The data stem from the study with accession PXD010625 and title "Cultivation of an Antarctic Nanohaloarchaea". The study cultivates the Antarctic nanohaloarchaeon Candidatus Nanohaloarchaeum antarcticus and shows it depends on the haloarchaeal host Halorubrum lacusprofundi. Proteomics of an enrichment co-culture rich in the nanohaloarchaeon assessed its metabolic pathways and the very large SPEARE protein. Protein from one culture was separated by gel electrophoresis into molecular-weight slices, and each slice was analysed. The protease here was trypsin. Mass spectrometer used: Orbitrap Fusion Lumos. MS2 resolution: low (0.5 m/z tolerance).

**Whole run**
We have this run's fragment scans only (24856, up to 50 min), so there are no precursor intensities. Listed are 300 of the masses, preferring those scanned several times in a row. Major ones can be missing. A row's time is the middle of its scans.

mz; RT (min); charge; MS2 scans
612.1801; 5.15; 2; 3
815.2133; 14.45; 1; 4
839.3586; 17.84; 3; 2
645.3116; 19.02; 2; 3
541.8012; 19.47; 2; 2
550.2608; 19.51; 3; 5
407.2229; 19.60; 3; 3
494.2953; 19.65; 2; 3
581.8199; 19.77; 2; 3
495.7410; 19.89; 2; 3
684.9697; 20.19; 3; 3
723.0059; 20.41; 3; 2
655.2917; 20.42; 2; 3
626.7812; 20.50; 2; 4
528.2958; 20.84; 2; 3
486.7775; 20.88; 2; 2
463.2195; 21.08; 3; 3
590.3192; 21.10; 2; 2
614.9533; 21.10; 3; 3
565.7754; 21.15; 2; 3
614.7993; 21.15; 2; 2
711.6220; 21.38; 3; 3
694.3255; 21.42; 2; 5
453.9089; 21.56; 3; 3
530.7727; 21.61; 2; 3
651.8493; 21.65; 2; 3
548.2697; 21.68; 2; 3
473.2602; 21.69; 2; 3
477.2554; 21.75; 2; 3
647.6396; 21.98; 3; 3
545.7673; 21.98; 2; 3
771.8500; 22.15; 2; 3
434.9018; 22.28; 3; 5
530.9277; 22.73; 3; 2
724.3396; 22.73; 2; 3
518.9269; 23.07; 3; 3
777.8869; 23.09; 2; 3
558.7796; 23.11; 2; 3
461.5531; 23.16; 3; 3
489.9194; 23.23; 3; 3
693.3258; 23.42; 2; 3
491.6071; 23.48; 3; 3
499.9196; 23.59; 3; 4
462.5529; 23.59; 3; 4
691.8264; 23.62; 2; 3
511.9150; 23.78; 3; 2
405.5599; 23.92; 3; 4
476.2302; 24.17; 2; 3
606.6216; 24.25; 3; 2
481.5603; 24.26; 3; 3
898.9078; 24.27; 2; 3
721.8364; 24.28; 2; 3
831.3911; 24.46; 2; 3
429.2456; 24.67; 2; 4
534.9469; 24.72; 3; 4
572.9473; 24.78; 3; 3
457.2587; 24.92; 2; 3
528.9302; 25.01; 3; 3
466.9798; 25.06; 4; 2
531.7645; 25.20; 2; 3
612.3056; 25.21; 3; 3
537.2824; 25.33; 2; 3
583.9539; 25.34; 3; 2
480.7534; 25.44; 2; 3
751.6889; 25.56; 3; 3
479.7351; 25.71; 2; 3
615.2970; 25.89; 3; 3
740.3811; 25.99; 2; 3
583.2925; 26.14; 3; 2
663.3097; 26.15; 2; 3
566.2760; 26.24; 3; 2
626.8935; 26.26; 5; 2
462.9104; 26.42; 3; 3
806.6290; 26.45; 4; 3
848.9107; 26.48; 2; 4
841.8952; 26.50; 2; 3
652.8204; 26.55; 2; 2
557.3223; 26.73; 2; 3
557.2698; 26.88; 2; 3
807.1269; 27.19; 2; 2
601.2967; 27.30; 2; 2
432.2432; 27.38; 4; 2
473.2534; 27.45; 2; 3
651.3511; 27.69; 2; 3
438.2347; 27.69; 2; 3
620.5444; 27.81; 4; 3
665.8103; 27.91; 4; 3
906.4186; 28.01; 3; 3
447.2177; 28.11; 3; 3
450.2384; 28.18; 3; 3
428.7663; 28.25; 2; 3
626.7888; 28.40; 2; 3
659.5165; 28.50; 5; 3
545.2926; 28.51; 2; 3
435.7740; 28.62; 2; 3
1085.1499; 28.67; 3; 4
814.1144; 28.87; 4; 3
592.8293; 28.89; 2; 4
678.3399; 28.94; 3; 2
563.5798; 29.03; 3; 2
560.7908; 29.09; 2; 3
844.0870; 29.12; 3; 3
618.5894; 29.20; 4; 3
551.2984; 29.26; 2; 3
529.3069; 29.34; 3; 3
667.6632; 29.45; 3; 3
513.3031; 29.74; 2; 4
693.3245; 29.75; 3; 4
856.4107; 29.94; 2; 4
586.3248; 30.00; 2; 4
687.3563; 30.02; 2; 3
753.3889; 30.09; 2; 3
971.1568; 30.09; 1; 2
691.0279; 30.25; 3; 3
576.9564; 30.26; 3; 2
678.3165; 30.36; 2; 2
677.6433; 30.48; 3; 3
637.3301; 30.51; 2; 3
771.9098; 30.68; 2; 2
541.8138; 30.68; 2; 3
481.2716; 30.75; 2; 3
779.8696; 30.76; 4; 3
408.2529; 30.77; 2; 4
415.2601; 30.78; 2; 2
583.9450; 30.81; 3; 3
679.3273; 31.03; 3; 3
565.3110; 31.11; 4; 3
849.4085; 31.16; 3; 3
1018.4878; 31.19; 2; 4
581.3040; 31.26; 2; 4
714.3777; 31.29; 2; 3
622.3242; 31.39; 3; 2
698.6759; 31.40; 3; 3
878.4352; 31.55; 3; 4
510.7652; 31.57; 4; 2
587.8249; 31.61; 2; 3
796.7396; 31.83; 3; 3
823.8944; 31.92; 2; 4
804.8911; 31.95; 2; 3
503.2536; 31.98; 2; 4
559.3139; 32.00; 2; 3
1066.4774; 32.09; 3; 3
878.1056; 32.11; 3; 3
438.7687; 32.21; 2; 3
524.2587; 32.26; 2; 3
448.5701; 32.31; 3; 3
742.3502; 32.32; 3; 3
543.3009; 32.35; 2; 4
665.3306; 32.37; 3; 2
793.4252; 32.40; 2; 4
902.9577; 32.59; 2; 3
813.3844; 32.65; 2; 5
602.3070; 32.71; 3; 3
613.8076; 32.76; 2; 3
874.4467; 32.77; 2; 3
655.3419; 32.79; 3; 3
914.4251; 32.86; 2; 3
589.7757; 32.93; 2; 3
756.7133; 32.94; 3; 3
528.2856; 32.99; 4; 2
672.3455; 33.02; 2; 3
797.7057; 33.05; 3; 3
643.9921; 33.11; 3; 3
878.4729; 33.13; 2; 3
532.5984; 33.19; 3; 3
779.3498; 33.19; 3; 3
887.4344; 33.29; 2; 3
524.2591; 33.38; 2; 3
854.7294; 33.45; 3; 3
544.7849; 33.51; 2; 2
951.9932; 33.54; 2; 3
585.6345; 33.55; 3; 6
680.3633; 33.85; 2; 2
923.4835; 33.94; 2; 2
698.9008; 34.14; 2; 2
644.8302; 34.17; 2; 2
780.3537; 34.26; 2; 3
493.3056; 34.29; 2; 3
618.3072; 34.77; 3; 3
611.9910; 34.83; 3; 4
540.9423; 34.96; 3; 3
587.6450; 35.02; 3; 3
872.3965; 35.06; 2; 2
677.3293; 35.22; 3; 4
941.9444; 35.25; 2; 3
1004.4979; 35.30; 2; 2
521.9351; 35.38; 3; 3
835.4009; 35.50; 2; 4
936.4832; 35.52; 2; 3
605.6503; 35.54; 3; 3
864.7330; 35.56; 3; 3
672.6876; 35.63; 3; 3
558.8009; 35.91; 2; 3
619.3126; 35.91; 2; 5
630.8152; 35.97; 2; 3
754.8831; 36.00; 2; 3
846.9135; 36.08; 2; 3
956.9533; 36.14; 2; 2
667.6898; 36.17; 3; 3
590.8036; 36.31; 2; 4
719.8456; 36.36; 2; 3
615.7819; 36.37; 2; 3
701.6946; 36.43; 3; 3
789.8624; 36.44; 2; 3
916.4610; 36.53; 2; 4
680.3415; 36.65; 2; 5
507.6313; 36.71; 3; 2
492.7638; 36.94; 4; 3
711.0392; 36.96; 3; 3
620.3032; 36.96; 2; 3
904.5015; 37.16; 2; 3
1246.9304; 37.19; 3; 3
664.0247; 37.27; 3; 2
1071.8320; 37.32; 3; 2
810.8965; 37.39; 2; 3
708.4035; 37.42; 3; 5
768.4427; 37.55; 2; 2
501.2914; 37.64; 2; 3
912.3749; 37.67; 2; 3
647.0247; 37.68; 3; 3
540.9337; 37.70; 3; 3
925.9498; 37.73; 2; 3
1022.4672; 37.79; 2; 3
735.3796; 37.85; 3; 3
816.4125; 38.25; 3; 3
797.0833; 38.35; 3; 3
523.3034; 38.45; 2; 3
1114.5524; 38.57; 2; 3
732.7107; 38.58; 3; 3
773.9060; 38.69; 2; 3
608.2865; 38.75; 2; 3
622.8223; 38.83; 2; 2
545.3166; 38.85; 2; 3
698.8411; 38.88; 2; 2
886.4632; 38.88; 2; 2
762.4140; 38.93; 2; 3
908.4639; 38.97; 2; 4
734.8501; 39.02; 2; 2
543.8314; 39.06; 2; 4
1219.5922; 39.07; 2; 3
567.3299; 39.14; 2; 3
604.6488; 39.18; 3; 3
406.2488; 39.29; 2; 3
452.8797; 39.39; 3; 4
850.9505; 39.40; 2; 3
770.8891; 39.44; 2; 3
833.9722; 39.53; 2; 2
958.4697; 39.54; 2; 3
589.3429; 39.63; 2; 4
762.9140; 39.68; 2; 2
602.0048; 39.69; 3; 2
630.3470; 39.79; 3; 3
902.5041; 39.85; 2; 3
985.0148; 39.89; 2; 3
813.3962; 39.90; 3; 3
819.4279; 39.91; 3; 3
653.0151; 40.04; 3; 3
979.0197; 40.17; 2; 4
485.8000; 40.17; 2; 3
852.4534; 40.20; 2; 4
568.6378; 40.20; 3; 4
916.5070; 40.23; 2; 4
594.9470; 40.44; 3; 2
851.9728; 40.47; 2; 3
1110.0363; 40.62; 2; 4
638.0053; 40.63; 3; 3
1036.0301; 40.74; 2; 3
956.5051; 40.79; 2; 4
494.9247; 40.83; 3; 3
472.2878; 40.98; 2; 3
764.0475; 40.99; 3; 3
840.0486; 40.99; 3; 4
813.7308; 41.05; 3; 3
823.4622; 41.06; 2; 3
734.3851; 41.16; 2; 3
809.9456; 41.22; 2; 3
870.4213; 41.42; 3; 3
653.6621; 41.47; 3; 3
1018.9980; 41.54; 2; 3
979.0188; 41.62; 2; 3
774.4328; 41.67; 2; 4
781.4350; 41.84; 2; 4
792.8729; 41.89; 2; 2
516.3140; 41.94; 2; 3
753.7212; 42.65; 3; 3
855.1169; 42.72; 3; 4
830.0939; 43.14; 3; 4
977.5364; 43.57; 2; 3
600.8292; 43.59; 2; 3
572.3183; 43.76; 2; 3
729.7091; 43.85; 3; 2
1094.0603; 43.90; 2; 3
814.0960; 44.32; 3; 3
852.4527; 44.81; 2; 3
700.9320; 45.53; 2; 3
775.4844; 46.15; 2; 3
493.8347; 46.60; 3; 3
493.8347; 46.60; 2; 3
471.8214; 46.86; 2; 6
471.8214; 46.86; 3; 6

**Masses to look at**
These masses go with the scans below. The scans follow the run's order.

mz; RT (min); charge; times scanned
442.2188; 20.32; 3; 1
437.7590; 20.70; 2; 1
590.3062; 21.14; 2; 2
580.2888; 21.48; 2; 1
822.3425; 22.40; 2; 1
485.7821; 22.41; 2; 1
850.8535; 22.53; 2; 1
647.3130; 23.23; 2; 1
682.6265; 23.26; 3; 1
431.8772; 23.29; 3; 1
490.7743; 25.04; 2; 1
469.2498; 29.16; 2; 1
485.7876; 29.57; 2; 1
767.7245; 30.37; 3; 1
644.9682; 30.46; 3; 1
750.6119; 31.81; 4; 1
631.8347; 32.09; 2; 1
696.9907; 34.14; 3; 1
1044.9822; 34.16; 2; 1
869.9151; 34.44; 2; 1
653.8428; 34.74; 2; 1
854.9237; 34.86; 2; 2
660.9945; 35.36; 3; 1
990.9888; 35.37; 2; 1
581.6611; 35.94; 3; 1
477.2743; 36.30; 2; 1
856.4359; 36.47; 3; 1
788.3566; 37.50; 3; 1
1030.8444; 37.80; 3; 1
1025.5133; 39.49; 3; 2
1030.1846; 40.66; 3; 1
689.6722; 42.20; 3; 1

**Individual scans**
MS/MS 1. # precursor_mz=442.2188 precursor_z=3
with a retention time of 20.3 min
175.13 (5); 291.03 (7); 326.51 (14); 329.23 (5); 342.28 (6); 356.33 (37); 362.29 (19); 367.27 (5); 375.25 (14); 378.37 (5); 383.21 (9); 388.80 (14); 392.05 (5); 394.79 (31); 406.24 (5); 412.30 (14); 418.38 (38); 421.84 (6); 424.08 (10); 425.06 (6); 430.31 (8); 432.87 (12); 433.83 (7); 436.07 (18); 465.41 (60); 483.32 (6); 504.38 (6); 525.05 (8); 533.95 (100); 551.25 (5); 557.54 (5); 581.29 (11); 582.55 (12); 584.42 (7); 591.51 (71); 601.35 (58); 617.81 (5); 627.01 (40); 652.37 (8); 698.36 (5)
Match: AADHGRDPESLR at M+1 0.99
Fragment ions:
y_9²⁺	533.95
y_10²⁺	591.51
y_8²⁺	465.41
y_5	601.35
y_11²⁺	627.01
y_11³⁺	418.38
y_9³⁺	356.33
y_10³⁺	394.79
b_7²⁺	362.29
prec-H2O³⁺	436.07
y_3	375.25
y_4	504.38
y_6-H2O	698.36
y_1	175.13

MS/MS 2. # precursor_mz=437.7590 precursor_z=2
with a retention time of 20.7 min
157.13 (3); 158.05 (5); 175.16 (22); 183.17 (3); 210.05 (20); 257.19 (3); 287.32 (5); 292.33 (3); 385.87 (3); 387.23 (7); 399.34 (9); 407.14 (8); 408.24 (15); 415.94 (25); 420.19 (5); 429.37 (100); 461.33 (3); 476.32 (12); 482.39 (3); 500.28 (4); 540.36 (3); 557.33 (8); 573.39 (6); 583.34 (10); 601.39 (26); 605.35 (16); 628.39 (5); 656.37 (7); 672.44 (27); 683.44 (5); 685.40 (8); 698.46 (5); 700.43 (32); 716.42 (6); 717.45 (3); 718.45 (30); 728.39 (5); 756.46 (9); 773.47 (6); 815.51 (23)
Match: RLETTVR 0.99
Fragment ions:
b_6	700.43
y_6	718.45
a_6	672.44
b_5	601.39
y_1	175.16
y_5	605.35
y_4	476.32
b_5-H2O	583.34
b_3	399.34
a_5	573.39
y_1-NH3	158.05
b_6-NH3	683.44
b_4	500.28
y_1-H2O	157.13
y_2-NH3	257.19
b_4-H2O	482.39

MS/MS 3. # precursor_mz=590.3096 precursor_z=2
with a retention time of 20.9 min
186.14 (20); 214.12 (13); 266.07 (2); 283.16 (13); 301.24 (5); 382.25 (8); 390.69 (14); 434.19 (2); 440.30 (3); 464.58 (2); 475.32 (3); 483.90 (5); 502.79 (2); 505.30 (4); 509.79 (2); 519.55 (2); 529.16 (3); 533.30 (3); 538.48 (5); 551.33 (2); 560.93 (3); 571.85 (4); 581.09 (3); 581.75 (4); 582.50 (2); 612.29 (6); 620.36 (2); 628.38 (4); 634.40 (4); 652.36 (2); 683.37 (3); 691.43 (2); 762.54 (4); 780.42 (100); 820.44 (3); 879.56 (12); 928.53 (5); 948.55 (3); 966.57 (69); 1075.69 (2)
Match: NVSVPAHQAEK 0.99
Fragment ions:
y_7	780.42
y_9	966.57
a_2	186.14
y_7²⁺	390.69
b_3-H2O	283.16
b_2	214.12
y_8	879.56
b_4-H2O	382.25
y_5	612.29
y_9²⁺	483.90
b_3	301.24
y_7-H2O	762.54
y_9-H2O	948.55
y_4	475.32
y_6	683.37
y_10²⁺	533.30
y_8²⁺	440.30
b_6-NH3	551.33

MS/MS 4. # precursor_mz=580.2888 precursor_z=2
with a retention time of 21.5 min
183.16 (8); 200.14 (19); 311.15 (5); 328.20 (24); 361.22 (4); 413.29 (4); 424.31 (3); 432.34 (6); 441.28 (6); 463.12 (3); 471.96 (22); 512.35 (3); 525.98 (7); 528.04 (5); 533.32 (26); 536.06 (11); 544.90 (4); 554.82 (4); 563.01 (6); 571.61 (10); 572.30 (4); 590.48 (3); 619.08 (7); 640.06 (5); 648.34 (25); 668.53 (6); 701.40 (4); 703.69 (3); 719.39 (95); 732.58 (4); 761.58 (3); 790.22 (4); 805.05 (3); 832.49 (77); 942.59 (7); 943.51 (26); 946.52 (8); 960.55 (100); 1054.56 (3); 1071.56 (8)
Match: AQQIADTAGER 0.99
Fragment ions:
y_9	960.55
y_7	719.39
y_8	832.49
y_9-NH3	943.51
y_5	533.32
y_6	648.34
b_3	328.20
y_9-H2O²⁺	471.96
b_2	200.14
y_10-H2O²⁺	536.06
prec-H2O²⁺	571.61
b_2-NH3	183.16
y_10-NH3	1071.56
y_9-H2O	942.59
b_4	441.28
y_4	432.34
b_3-NH3	311.15
y_3	361.22
y_7-H2O	701.40
a_4	413.29
y_10²⁺	544.90
b_5	512.35
b_4-NH3	424.31

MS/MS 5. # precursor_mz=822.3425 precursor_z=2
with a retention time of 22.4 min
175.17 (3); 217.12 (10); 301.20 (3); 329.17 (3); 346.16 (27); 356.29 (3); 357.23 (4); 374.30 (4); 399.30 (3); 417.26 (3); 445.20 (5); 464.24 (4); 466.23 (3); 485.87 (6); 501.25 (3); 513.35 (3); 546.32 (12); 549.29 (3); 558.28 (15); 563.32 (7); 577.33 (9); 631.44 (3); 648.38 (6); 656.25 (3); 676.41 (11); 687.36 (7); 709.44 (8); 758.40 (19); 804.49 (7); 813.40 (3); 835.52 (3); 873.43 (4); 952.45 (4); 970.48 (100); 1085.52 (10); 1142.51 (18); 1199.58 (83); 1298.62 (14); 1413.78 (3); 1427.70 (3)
Match: TDEVGGDPDAEGGGPDR 0.99
Fragment ions:
y_10	970.48
y_13	1199.58
b_3	346.16
y_8	758.40
y_12	1142.51
y_6	558.28
y_14	1298.62
b_2	217.12
y_11	1085.52
y_7	687.36
y_10²⁺	485.87
b_4	445.20
y_9	873.43
y_10-H2O	952.45
b_7-H2O	656.25
a_4	417.26
b_3-NH3	329.17
y_5	501.25
prec-H2O²⁺	813.40
y_15	1427.70
y_1	175.17

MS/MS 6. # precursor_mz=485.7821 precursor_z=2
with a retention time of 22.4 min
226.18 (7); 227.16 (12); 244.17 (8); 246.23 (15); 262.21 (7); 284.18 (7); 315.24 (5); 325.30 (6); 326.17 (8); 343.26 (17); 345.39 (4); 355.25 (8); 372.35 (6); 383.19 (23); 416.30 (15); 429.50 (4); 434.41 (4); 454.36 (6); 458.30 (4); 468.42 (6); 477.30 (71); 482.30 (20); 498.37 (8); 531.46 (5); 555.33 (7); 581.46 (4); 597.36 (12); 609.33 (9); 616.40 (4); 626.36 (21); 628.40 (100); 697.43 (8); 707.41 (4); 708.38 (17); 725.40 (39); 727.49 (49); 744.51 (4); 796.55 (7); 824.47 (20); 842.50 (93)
Match: KDVPDAVVK 0.99
Fragment ions:
y_6	628.40
y_8	842.50
y_7	727.49
b_7	725.40
b_6	626.36
b_8	824.47
b_3	343.26
b_7-NH3	708.38
y_4	416.30
y_2	246.23
b_2-NH3	227.16
b_6-NH3	609.33
b_3-NH3	326.17
a_7	697.43
b_2	244.17
b_5	555.33
b_2-H2O	226.18
a_8	796.55
b_3-H2O	325.30
a_3	315.24
y_5	531.46
y_3	345.39
b_7-H2O	707.41

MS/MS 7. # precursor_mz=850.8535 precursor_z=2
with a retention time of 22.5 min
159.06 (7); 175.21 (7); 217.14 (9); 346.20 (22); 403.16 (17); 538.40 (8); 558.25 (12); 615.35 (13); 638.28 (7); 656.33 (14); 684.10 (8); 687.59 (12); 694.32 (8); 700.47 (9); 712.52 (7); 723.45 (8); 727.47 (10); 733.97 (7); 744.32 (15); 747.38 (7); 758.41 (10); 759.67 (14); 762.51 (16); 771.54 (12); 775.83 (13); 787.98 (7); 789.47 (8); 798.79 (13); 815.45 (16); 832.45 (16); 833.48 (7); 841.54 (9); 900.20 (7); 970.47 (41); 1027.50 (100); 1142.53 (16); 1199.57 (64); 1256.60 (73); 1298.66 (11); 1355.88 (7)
Compared with scan 5, this peptide measures about 57.02 Da heavier. The peaks in common include scan 5's b_2, b_3 and y_1. Moved by the same mass: scan 5's y_5 to 558.25, y_6 to 615.35, y_7 to 744.32, y_8 to 815.45, y_10 to 1027.50.
Match: TDEVGGDPDAEGGGPD[Carbamidomethyl]R 0.60; TDEVGGDPDAE[Carbamidomethyl]GGGPDR 0.05
These differ only in where the modification sits.
Fragment ions (first sequence):
y_10	1027.50
y_13	1256.60
y_12	1199.57
b_3	346.20
y_8	815.45
y_11	1142.53
y_7	744.32
b_7-H2O	656.33
y_6	615.35
y_5	558.25
b_2	217.14
y_15-H2O²⁺	733.97
y_1	175.21

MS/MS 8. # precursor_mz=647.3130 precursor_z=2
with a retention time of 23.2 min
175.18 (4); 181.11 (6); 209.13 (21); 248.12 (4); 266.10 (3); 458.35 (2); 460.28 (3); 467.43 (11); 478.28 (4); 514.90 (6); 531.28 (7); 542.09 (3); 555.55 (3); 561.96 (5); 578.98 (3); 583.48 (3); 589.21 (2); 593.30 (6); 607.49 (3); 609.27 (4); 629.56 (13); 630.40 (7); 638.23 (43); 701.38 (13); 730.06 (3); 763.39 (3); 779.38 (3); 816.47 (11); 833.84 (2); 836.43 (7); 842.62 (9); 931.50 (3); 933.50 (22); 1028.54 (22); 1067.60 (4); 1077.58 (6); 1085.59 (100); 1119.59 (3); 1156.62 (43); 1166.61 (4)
Match: HAGPDDAVAGVER 0.99
Fragment ions:
y_11	1085.59
prec-H2O²⁺	638.23
y_12	1156.62
y_10	1028.54
b_2	209.13
y_7	701.38
y_8	816.47
y_5	531.28
y_10²⁺	514.90
a_2	181.11
b_6	593.30
y_1	175.18
b_5	478.28
y_11-H2O	1067.60
b_3-H2O	248.12
b_12	1119.59
b_8	763.39
y_9	931.50
b_3	266.10
y_12²⁺	578.98

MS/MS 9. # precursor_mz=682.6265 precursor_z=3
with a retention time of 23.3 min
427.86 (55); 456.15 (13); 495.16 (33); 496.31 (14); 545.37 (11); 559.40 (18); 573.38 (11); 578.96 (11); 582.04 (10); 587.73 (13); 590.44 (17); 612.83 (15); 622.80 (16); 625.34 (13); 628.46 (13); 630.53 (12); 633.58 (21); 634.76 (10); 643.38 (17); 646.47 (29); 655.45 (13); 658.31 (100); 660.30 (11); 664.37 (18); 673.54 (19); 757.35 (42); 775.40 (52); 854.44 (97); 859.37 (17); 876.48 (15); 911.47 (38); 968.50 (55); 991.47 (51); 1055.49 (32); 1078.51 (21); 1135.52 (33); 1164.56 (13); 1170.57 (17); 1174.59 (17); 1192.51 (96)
Match: IRDSSSETDSGGPVYC[Carbamidomethyl]C[Carbamidomethyl]R 0.99
Fragment ions:
y_4	658.31
y_6	854.44
b_12	1192.51
y_6²⁺	427.86
y_8	968.50
b_7	775.40
b_9	991.47
y_5	757.35
y_7	911.47
y_3	495.16
b_11	1135.52
y_9	1055.49
b_6	646.47
b_10	1078.51
b_5 or b_11-H2O²⁺	559.40
y_10	1170.57
b_12-H2O	1174.59
b_8-NH3	859.37
b_8	876.48

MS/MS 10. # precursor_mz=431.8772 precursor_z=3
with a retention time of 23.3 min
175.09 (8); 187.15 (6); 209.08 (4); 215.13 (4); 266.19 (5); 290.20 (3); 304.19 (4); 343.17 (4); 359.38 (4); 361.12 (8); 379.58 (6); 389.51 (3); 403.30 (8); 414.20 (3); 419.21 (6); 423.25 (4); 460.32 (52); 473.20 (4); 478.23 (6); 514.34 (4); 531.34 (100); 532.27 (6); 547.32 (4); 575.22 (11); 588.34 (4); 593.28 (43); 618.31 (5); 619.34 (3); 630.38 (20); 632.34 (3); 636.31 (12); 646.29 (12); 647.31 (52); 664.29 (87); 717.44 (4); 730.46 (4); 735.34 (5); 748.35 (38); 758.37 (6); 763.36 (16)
Same neutral mass as scan 8, at another charge and at about the same time. Recurring here: that scan's b_2, b_3, b_5, b_6, b_8, y_1 and y_5.
Match: HAGPDDAVAGVER 0.99
Fragment ions:
y_5	531.34
b_7	664.29
y_4	460.32
b_6	593.28
y_6	630.38
b_8	763.36
a_7	636.31
b_7-H2O	646.29
b_6-H2O	575.22
y_1	175.09
y_3	403.30
y_5 M+1	532.27
b_5	478.23
b_3	266.19
y_2	304.19
b_2	209.08

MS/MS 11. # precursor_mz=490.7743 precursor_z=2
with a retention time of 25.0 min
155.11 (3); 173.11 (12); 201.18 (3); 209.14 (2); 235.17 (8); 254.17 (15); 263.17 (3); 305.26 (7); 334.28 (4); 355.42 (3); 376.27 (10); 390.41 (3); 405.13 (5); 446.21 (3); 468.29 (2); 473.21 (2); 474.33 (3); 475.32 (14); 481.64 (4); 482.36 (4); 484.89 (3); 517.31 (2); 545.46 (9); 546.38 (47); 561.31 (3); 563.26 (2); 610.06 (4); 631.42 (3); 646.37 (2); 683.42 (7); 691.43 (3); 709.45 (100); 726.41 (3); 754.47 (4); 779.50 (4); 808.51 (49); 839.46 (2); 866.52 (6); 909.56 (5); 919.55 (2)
Match: ATVYAVASAK 0.99
Fragment ions:
y_7	709.45
y_8	808.51
y_6	546.38
b_3-H2O	254.17
y_5	475.32
b_2	173.11
y_4	376.27
y_3	305.26
y_9	909.56
y_7²⁺	355.42
y_2-NH3	201.18
y_7-H2O	691.43
b_2-H2O	155.11

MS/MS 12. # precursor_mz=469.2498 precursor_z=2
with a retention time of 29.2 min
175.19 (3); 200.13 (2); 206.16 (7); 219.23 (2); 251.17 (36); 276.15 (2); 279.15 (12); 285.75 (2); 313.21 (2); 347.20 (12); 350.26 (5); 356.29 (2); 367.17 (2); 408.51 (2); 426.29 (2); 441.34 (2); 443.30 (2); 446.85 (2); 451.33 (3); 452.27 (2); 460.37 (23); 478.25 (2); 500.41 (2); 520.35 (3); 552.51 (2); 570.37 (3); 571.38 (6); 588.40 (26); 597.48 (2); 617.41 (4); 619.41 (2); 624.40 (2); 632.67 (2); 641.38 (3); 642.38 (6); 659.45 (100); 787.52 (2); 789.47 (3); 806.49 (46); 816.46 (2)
Match: MFAQLATR 0.99
Fragment ions:
y_6	659.45
y_7	806.49
a_2	251.17
y_5	588.40
y_4	460.37
b_2	279.15
y_3	347.20
y_5-NH3	571.38
y_6-NH3	642.38
b_3	350.26
y_7-NH3	789.47
y_1	175.19
y_6-H2O	641.38
y_5-H2O	570.37
y_2	276.15
y_5-H2O²⁺	285.75
y_4-NH3	443.30
b_4	478.25

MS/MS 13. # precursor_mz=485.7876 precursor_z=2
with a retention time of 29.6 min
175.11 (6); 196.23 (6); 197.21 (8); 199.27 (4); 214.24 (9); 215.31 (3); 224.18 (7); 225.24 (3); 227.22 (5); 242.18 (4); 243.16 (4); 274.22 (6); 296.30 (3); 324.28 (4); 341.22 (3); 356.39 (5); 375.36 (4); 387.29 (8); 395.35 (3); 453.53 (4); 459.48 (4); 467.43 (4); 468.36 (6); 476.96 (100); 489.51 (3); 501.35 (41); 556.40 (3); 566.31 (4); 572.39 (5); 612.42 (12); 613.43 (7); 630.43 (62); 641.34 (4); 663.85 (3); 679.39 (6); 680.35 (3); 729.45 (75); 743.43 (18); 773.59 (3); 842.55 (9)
Match: QLVENLVR 0.99
Fragment ions:
prec-H2O²⁺	476.96
y_6	729.45
y_5	630.43
y_4	501.35
y_5-H2O	612.42
a_2	214.24
y_7	842.55
y_3	387.29
b_2-H2O	224.18
y_2	274.22
y_1	175.11
b_6-H2O	679.39
b_2	242.18
b_5-H2O	566.31
b_3-NH3	324.28
b_3	341.22

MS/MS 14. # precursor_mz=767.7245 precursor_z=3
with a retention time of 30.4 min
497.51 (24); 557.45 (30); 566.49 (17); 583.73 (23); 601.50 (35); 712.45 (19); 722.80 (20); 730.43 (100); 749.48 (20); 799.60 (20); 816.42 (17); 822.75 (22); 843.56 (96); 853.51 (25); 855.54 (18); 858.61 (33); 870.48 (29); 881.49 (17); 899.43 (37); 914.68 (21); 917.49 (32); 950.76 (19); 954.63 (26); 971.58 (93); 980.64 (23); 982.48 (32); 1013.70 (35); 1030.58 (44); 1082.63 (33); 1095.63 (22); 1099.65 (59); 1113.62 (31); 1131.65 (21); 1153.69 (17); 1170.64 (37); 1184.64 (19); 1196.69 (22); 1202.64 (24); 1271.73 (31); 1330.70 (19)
Match: FHTQTGGSTLTAQQIENNVVR 0.90
Fragment ions:
y_6	730.43
y_7	843.56
y_8	971.58
y_9	1099.65
b_10	1030.58
y_10	1170.64
y_5	601.50
y_9-NH3	1082.63
b_9	917.49
b_11-H2O	1113.62
y_11	1271.73
b_11-H2O²⁺	557.45
y_8-NH3	954.63
b_12	1202.64
b_11	1131.65
b_12-H2O	1184.64
y_6-H2O or b_7-NH3	712.45
b_13	1330.70
b_11²⁺	566.49
b_8	816.42
y_10-NH3	1153.69

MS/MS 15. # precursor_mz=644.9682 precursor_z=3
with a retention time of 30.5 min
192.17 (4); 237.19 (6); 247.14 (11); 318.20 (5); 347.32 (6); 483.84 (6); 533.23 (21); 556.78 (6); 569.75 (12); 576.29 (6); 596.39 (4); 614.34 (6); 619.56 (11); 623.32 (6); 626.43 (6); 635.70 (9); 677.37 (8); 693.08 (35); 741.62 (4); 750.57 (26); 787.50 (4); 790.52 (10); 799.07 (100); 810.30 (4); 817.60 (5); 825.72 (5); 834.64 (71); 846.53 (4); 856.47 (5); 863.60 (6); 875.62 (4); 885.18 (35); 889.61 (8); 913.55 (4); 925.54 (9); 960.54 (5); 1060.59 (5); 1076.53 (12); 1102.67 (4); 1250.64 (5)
Match: YTAPDFVGDRFNSDTAR at M+1 0.99
Fragment ions:
y_14²⁺	799.07
y_15²⁺	834.64
y_16²⁺	885.18
y_12²⁺	693.08
y_13²⁺	750.57
y_14³⁺	533.23
y_10²⁺	569.75
b_2-H2O	247.14
y_11²⁺	619.56
b_11²⁺	635.70
b_6-H2O	677.37
b_11-H2O²⁺	626.43
y_15³⁺	556.78
a_2	237.19
y_3	347.32
b_3-H2O	318.20
y_7	810.30

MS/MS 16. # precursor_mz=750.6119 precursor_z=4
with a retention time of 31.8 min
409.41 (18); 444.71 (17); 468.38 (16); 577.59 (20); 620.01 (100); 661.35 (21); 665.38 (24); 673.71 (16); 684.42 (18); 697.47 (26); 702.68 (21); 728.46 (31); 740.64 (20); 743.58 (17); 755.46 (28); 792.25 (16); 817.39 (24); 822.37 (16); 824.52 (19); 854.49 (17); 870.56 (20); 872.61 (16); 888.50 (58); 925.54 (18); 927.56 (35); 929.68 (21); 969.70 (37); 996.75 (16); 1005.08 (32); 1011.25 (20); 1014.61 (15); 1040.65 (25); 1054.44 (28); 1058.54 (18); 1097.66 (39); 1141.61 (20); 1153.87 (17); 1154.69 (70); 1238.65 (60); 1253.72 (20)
Match: TTDEKHISFIEDC[Carbamidomethyl]AIPPEHLPEYTR at M+1 0.90
Fragment ions:
y_10²⁺ or b_16³⁺	620.01
b_10-H2O	1154.69
y_10	1238.65
y_5	665.38
b_16²⁺	929.68
y_9	1141.61
b_14²⁺	824.52
a_6	684.42
b_22³⁺	854.49
y_13²⁺	792.25

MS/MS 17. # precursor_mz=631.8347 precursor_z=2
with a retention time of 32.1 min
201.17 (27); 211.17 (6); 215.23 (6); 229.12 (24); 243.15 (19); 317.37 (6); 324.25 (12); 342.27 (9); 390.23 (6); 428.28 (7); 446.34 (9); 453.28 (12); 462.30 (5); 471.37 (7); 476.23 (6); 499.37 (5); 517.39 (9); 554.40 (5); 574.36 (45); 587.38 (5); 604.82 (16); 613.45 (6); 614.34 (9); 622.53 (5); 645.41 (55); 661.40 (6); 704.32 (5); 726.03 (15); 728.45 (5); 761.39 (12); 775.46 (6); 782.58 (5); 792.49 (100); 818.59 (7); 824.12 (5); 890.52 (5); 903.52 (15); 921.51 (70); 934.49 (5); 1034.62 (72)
Match: EVLEFAGAEVAK 0.99
Fragment ions:
y_8	792.49
y_10	1034.62
y_9	921.51
y_7	645.41
y_6	574.36
a_2 or y_2-NH3	201.17
b_2	229.12
y_9-H2O	903.52
b_4-H2O	453.28
b_3-H2O	324.25
b_3	342.27
y_5	517.39
y_4	446.34
b_4	471.37
y_4-H2O	428.28
a_6	661.40
y_3	317.37
b_2-H2O	211.17
y_8-NH3	775.46
b_7-H2O	728.45
y_5-H2O	499.37

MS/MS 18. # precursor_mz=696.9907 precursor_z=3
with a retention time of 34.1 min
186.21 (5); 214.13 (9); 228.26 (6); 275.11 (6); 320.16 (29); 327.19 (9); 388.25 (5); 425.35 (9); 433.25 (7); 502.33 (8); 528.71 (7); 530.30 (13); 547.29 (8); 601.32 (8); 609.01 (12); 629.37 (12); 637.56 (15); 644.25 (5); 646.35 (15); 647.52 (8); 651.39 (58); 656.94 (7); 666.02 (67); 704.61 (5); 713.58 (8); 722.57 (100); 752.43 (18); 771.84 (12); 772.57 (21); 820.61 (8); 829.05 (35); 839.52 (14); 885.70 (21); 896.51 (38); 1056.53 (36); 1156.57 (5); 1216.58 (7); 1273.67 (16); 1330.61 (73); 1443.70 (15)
Match: DGFLNVIGGC[Carbamidomethyl]C[Carbamidomethyl]GSTPEHIR 0.99
Fragment ions:
y_13²⁺	722.57
y_12	1330.61
y_12²⁺	666.02
y_5	651.39
y_8	896.51
y_9	1056.53
y_15²⁺	829.05
b_3	320.16
y_16²⁺	885.70
y_6	752.43
y_11	1273.67
y_13	1443.70
b_6	646.35
y_11²⁺	637.56
y_7	839.52
b_5-NH3	530.30
b_6-NH3	629.37
y_14²⁺	771.84
y_10²⁺	609.01
y_3	425.35
b_6 M+1	647.52
y_13-H2O²⁺	713.58
b_5	547.29
y_12-H2O²⁺	656.94
y_9²⁺	528.71
b_4	433.25
y_10	1216.58

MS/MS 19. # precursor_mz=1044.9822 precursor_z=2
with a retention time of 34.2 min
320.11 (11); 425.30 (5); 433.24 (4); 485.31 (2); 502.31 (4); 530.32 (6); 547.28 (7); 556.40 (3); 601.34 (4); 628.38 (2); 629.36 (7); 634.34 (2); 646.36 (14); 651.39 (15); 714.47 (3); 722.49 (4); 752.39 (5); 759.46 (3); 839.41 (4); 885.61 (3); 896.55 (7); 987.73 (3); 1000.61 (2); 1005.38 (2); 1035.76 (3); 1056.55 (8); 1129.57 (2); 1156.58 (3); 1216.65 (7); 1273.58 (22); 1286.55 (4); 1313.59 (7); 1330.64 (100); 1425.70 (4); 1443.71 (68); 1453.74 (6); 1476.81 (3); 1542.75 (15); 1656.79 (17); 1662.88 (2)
Same neutral mass as scan 18, in a different charge state and at about the same time. The peaks in common include that scan's y_8, y_9, y_10, y_11, y_12, y_13, y_13²⁺ and y_16²⁺.
Match: DGFLNVIGGC[Carbamidomethyl]C[Carbamidomethyl]GSTPEHIR 0.99
Fragment ions:
y_12	1330.64
y_13	1443.71
y_11	1273.58
y_15	1656.79
y_5	651.39
y_14	1542.75
b_6	646.36
b_3	320.11
y_9	1056.55
b_6-NH3	629.36
y_12-NH3	1313.59
y_8	896.55
b_5	547.28
y_10	1216.65
b_5-NH3	530.32
y_6	752.39
y_3	425.30
y_13²⁺	722.49
y_13-H2O	1425.70
b_4	433.24
y_7	839.41
y_16²⁺	885.61
b_7	759.46
y_18²⁺	987.73
b_6-H2O	628.38
y_5-NH3	634.34

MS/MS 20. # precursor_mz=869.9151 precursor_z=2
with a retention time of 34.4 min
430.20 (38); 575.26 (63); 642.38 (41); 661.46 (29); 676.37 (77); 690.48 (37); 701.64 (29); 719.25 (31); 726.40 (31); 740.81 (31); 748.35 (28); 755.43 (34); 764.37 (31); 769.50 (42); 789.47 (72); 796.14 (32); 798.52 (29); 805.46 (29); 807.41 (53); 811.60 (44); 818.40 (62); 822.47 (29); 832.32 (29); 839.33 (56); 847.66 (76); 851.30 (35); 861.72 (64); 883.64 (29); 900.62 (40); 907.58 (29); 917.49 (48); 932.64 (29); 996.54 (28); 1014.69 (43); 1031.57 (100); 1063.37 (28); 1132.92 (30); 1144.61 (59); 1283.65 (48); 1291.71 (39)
Match: SGTSDFLNQLTGDQQK 0.90
Fragment ions:
y_9	1031.57
y_6	676.37
y_7	789.47
y_5	575.26
y_10	1144.61
y_8	917.49
y_11	1291.71
b_5-H2O	430.20
b_8-NH3	805.46
b_8	822.47

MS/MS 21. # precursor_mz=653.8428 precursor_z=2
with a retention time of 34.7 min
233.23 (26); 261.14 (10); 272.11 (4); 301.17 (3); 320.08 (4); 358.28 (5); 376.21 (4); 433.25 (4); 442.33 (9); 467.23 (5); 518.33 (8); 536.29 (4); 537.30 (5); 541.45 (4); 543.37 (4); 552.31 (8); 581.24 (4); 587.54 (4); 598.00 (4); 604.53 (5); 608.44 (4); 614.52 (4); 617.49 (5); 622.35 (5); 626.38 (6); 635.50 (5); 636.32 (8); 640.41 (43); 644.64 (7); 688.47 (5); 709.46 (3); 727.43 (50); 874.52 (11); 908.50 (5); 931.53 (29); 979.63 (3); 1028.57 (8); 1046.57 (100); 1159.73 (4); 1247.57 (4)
Match: FIDGFSPTPLGR 0.99
Fragment ions:
y_10	1046.57
y_7	727.43
y_6	640.41
y_9	931.53
a_2	233.23
y_8	874.52
b_2	261.14
y_4	442.33
a_5	552.31
y_10-H2O	1028.57
b_3-H2O	358.28
y_6-H2O	622.35
y_5	543.37
b_3	376.21
b_4	433.25
y_11	1159.73
y_7-H2O	709.46

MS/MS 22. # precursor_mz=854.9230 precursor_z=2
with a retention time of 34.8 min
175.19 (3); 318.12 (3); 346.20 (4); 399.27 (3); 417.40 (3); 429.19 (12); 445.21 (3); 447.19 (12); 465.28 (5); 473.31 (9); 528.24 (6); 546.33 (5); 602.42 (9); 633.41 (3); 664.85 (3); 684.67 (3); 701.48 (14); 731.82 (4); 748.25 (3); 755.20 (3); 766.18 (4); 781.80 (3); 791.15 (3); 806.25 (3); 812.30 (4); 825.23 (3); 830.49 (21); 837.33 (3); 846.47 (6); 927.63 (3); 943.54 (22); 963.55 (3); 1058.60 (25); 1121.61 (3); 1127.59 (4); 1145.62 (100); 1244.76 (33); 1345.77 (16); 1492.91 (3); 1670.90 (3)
Match: ESFTVSDIEVEGLQR 0.99
Fragment ions:
y_10	1145.62
y_11	1244.76
y_9	1058.60
y_8	943.54
y_7	830.49
y_12	1345.77
y_6	701.48
b_4-H2O	447.19
y_5	602.42
y_4	473.31
b_5-H2O	546.33
b_4	465.28
y_10-H2O	1127.59
b_3-H2O	346.20
y_3-NH3	399.27
y_1	175.19
b_6-H2O	633.41
y_13	1492.91
b_7-H2O	748.25

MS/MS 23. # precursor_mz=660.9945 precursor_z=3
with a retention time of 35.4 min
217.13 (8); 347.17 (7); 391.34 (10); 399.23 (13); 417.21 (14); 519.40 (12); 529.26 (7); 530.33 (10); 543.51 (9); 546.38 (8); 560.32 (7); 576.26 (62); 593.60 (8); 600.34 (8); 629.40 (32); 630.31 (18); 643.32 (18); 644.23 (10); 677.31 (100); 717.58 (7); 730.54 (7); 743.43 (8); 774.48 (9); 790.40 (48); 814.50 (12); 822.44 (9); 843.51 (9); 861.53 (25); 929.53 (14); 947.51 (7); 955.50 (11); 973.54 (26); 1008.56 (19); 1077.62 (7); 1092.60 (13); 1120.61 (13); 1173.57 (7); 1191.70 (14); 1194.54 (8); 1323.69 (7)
Match: LMTAIQEGEFAITGQSER 0.99
Fragment ions:
y_6	677.31
y_5	576.26
y_7	790.40
b_9	973.54
y_8	861.53
y_9	1008.56
b_4	417.21
b_11	1191.70
b_10	1120.61
b_4-H2O	399.23
y_4	519.40
b_9-H2O	955.50
b_5	530.33
y_3	391.34
y_8-H2O	843.51
y_11	1194.54
a_2	217.13
b_11-H2O	1173.57
y_12	1323.69
y_13-H2O²⁺	717.58
y_10-H2O²⁺	560.32

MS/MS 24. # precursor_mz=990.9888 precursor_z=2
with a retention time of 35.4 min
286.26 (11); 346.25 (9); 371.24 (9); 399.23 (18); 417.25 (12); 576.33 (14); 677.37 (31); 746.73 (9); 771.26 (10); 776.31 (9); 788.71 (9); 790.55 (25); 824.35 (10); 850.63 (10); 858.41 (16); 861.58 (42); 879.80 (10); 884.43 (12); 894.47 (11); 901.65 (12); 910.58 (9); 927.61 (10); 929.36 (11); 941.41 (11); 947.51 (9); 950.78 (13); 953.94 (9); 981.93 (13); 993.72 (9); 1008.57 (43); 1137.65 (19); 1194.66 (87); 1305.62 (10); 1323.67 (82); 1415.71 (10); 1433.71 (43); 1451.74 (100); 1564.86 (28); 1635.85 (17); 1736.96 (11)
Same neutral mass as scan 23, in a different charge state and at about the same time. Recurring here: that scan's b_4, y_5, y_6, y_7, y_8, y_9, y_11 and y_12.
Match: LMTAIQEGEFAITGQSER 0.99
Fragment ions:
y_13	1451.74
y_11	1194.66
y_12	1323.67
y_13-H2O	1433.71
y_9	1008.57
y_8	861.58
y_6	677.37
y_14	1564.86
y_7	790.55
y_10	1137.65
b_4-H2O	399.23
y_15	1635.85
y_5	576.33
prec-H2O²⁺	981.93
b_4	417.25
y_2-H2O	286.26
y_16	1736.96
y_12-H2O	1305.62
b_3	346.25

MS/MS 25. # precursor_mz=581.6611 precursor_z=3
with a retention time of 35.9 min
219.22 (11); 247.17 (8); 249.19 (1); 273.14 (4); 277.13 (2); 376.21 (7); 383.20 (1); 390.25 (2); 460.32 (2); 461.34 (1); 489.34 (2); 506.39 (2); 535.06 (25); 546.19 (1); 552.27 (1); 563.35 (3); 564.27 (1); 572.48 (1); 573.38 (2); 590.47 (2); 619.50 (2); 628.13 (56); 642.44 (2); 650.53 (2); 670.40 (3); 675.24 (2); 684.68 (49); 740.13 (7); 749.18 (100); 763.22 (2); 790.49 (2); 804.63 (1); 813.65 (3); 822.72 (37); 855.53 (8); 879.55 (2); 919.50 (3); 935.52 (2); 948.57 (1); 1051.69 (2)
Match: VFELWGRPANLATIR 0.99
Fragment ions:
y_13²⁺	749.18
y_11²⁺	628.13
y_12²⁺	684.68
y_14²⁺	822.72
y_10²⁺	535.06
a_2	219.22
y_8	855.53
b_2	247.17
b_3	376.21
y_13-H2O²⁺	740.13
y_14-H2O²⁺	813.65
y_6-NH3	670.40
y_4	460.32

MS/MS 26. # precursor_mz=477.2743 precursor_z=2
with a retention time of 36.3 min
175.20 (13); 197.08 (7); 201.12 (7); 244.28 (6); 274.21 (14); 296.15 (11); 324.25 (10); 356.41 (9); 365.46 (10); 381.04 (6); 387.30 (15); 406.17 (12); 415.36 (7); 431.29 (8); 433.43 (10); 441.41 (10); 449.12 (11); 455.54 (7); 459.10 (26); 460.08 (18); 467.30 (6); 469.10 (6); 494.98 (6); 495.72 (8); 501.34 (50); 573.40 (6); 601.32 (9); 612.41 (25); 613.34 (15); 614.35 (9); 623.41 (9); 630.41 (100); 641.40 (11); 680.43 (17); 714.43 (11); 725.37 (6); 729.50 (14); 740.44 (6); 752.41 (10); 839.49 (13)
Relative to scan 13, the neutral mass is about 17.03 Da lighter. Recurring here: scan 13's y_1, y_2, y_3, y_4, y_5 and y_6. Shifted by that mass: scan 13's b_3 to 324.25.
Match: [Gln->pyro-Glu]-QLVENLVR 0.99
Fragment ions:
y_5	630.41
y_4	501.34
y_5-H2O	612.41
b_6	680.43
y_3	387.30
y_6	729.50
y_2	274.21
y_1	175.20
a_3	296.15
y_6²⁺	365.46
b_3	324.25
a_2	197.08

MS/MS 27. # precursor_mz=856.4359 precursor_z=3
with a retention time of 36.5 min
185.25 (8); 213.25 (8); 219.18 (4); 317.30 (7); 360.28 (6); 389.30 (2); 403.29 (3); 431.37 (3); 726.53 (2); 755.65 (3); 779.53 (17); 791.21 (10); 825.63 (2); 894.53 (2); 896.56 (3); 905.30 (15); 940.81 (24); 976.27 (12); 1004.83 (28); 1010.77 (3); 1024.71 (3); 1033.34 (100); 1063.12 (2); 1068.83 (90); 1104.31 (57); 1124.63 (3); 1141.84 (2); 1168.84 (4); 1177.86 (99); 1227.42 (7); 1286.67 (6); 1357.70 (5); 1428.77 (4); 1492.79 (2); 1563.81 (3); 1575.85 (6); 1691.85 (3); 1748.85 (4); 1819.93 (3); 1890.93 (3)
Match: IVFAAGGAAVEATQRTEDALYDAAR at M+1 0.98
Fragment ions:
y_20²⁺	1033.34
y_23²⁺	1177.86
y_21²⁺	1068.83
y_22²⁺	1104.31
y_19²⁺	1004.83
y_17²⁺	940.81
y_7	779.53
y_16²⁺	905.30
y_18²⁺	976.27
y_14²⁺	791.21
a_2	185.25
b_2	213.25
y_3	317.30
y_24²⁺	1227.42
b_14	1286.67
b_3	360.28
y_23-H2O²⁺	1168.84
b_4	431.37
y_15-H2O	1691.85
a_4	403.29
y_10	1124.63
y_13²⁺	755.65
y_14-NH3	1563.81
y_13-NH3	1492.79

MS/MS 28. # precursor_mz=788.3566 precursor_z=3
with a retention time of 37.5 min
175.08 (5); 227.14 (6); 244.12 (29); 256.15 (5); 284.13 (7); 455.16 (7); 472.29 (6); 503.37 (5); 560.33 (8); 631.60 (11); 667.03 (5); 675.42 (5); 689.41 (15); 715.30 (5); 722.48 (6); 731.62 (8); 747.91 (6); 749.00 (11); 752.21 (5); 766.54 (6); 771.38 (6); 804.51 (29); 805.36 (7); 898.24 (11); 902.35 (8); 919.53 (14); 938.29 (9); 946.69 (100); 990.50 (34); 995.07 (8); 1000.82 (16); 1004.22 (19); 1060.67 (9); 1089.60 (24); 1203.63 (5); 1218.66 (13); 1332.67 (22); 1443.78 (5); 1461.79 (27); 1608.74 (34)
Match: DQLDPWFENEVADDWAEKR 0.99
Fragment ions:
y_15²⁺	946.69
y_13	1608.74
y_8	990.50
b_2	244.12
y_6	804.51
y_12	1461.79
y_9	1089.60
y_11	1332.67
y_16²⁺	1004.22
y_5	689.41
y_7	919.53
y_10	1218.66
y_14²⁺	898.24
y_15³⁺	631.60
y_17²⁺	1060.67
y_12²⁺	731.62
b_7	902.35
y_16-H2O²⁺	995.07
y_6 M+1	805.36
b_4-NH3	455.16
b_4	472.29
b_13-H2O²⁺	771.38
b_2-NH3	227.14
y_12-H2O²⁺	722.48
y_12-H2O	1443.78
y_4	503.37
y_1	175.08
y_11²⁺	667.03

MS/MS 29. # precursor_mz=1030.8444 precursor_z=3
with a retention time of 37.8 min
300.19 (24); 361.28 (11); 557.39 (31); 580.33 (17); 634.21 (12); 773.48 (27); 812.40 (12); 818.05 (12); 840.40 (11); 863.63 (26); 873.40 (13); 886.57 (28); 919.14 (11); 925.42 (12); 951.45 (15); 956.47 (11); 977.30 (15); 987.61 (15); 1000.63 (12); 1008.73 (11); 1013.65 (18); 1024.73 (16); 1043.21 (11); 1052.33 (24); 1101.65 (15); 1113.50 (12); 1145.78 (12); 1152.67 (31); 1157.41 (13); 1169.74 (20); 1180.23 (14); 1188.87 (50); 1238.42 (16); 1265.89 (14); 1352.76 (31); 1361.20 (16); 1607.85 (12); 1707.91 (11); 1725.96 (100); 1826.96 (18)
Match: DAIAGSTVSSVEM[Oxidation]TPFESIEHISEPVITK 0.99
Fragment ions:
y_15	1725.96
y_21²⁺	1188.87
y_5	557.39
y_12	1352.76
y_10	1152.67
y_8	886.57
y_7	773.48
y_15²⁺	863.63
y_18²⁺	1052.33
b_3	300.19
y_16	1826.96
y_22²⁺	1238.42
y_17²⁺	987.61
y_19²⁺	1101.65
y_11	1265.89
y_18-H2O²⁺	1043.21
y_15-H2O	1707.91
y_3	361.28

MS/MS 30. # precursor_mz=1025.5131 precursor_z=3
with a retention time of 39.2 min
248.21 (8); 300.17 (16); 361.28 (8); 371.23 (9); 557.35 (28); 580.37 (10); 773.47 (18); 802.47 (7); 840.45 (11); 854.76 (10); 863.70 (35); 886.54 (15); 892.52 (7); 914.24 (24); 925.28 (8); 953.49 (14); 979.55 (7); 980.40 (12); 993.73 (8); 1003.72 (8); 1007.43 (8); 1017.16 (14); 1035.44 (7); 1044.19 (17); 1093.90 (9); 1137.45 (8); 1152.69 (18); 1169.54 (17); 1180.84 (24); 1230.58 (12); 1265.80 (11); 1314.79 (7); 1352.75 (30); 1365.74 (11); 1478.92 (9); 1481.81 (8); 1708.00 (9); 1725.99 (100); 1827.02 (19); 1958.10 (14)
Compared with scan 29, this peptide measures about 15.99 Da lighter. The peaks in common include that scan's y_7, y_8, y_10, y_11, y_12, y_15, y_15²⁺ and y_16. Shifted by that mass, divided by the ion's charge: that scan's y_17²⁺ to 979.55, y_18²⁺ to 1044.19, y_19²⁺ to 1093.90, y_21²⁺ to 1180.84.
Match: DAIAGSTVSSVEMTPFESIEHISEPVITK 0.99
Fragment ions:
y_15	1725.99
y_15²⁺	863.70
y_12	1352.75
y_5	557.35
y_21²⁺	1180.84
y_16²⁺	914.24
y_16	1827.02
y_7	773.47
y_10	1152.69
y_18²⁺	1044.19
b_3	300.17
y_8	886.54
y_17	1958.10
b_13-H2O or y_22²⁺	1230.58
y_11	1265.80
b_4	371.23
y_19²⁺	1093.90
y_13	1481.81
y_2	248.21
y_20²⁺	1137.45
y_3	361.28
y_17²⁺	979.55
b_9	802.47

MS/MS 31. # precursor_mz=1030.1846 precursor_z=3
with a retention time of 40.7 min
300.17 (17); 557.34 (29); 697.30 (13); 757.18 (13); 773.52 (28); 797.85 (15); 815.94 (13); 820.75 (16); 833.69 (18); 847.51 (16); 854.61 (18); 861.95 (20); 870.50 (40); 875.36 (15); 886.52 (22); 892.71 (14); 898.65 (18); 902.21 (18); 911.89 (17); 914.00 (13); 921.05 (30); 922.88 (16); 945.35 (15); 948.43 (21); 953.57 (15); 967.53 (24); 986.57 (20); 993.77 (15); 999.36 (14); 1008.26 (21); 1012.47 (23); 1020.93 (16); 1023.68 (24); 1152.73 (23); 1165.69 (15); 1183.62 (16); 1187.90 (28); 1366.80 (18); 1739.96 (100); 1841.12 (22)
Match: DAIAGSTVSSVEMTPFESIE[Methyl]HISEPVITK 0.30; DAIAGSTVSSVEMTPFE[Methyl]SIEHISEPVITK 0.05
These differ only in where the modification sits.
Fragment ions (first sequence):
y_15	1739.96
y_15²⁺	870.50
y_16²⁺	921.05
y_5	557.34
y_21²⁺	1187.90
y_7	773.52
y_9	1023.68
y_16	1841.12
y_8	886.52
y_17²⁺	986.57
y_12	1366.80
b_3	300.17
b_16²⁺	797.85
b_8-H2O	697.30

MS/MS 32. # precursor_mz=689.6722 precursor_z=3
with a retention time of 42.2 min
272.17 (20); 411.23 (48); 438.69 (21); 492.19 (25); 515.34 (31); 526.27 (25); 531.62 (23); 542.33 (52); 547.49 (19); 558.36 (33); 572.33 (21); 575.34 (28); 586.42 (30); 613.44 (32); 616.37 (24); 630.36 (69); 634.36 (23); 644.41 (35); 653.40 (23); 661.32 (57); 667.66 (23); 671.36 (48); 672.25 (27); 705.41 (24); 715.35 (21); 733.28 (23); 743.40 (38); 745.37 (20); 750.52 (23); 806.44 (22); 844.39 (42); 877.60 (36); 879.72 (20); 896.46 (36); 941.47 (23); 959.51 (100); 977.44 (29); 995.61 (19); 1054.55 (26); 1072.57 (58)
Match: TFDQIQYVLDTLDENPR 0.99
Fragment ions:
y_8	959.51
y_5	630.36
y_9	1072.57
y_7	844.39
y_6	743.40
b_7	896.46
y_4	515.34
y_10²⁺	586.42
y_9-H2O	1054.55
b_4	492.19
a_6	705.41
y_8-H2O	941.47
b_6	733.28
b_6-H2O	715.35
y_2	272.17
b_8	995.61

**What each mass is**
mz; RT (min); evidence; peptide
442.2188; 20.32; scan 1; AADHGRDPESLR at M+1
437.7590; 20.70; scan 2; RLETTVR
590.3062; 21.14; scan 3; NVSVPAHQAEK
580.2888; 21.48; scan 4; AQQIADTAGER
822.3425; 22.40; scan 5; TDEVGGDPDAEGGGPDR
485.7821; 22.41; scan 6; KDVPDAVVK
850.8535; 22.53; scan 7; TDEVGGDPDAEGGGPD[Carbamidomethyl]R (uncertain)
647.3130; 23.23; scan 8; HAGPDDAVAGVER
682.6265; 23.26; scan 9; IRDSSSETDSGGPVYC[Carbamidomethyl]C[Carbamidomethyl]R
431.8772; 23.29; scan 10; HAGPDDAVAGVER
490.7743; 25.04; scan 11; ATVYAVASAK
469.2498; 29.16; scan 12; MFAQLATR
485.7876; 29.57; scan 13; QLVENLVR
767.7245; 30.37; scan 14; FHTQTGGSTLTAQQIENNVVR
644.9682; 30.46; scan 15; YTAPDFVGDRFNSDTAR at M+1
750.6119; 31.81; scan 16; TTDEKHISFIEDC[Carbamidomethyl]AIPPEHLPEYTR at M+1
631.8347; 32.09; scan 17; EVLEFAGAEVAK
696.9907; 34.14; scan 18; DGFLNVIGGC[Carbamidomethyl]C[Carbamidomethyl]GSTPEHIR
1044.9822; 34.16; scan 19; DGFLNVIGGC[Carbamidomethyl]C[Carbamidomethyl]GSTPEHIR
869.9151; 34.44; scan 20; SGTSDFLNQLTGDQQK
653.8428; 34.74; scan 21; FIDGFSPTPLGR
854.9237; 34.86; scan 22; ESFTVSDIEVEGLQR
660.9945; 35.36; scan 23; LMTAIQEGEFAITGQSER
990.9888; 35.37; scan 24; LMTAIQEGEFAITGQSER
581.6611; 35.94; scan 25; VFELWGRPANLATIR
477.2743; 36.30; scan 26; [Gln->pyro-Glu]-QLVENLVR
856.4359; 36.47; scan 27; IVFAAGGAAVEATQRTEDALYDAAR at M+1
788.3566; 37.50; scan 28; DQLDPWFENEVADDWAEKR
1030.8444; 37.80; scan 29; DAIAGSTVSSVEM[Oxidation]TPFESIEHISEPVITK
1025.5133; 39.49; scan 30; DAIAGSTVSSVEMTPFESIEHISEPVITK
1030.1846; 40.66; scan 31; DAIAGSTVSSVEMTPFESIE[Methyl]HISEPVITK (only a guess)
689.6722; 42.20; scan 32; TFDQIQYVLDTLDENPR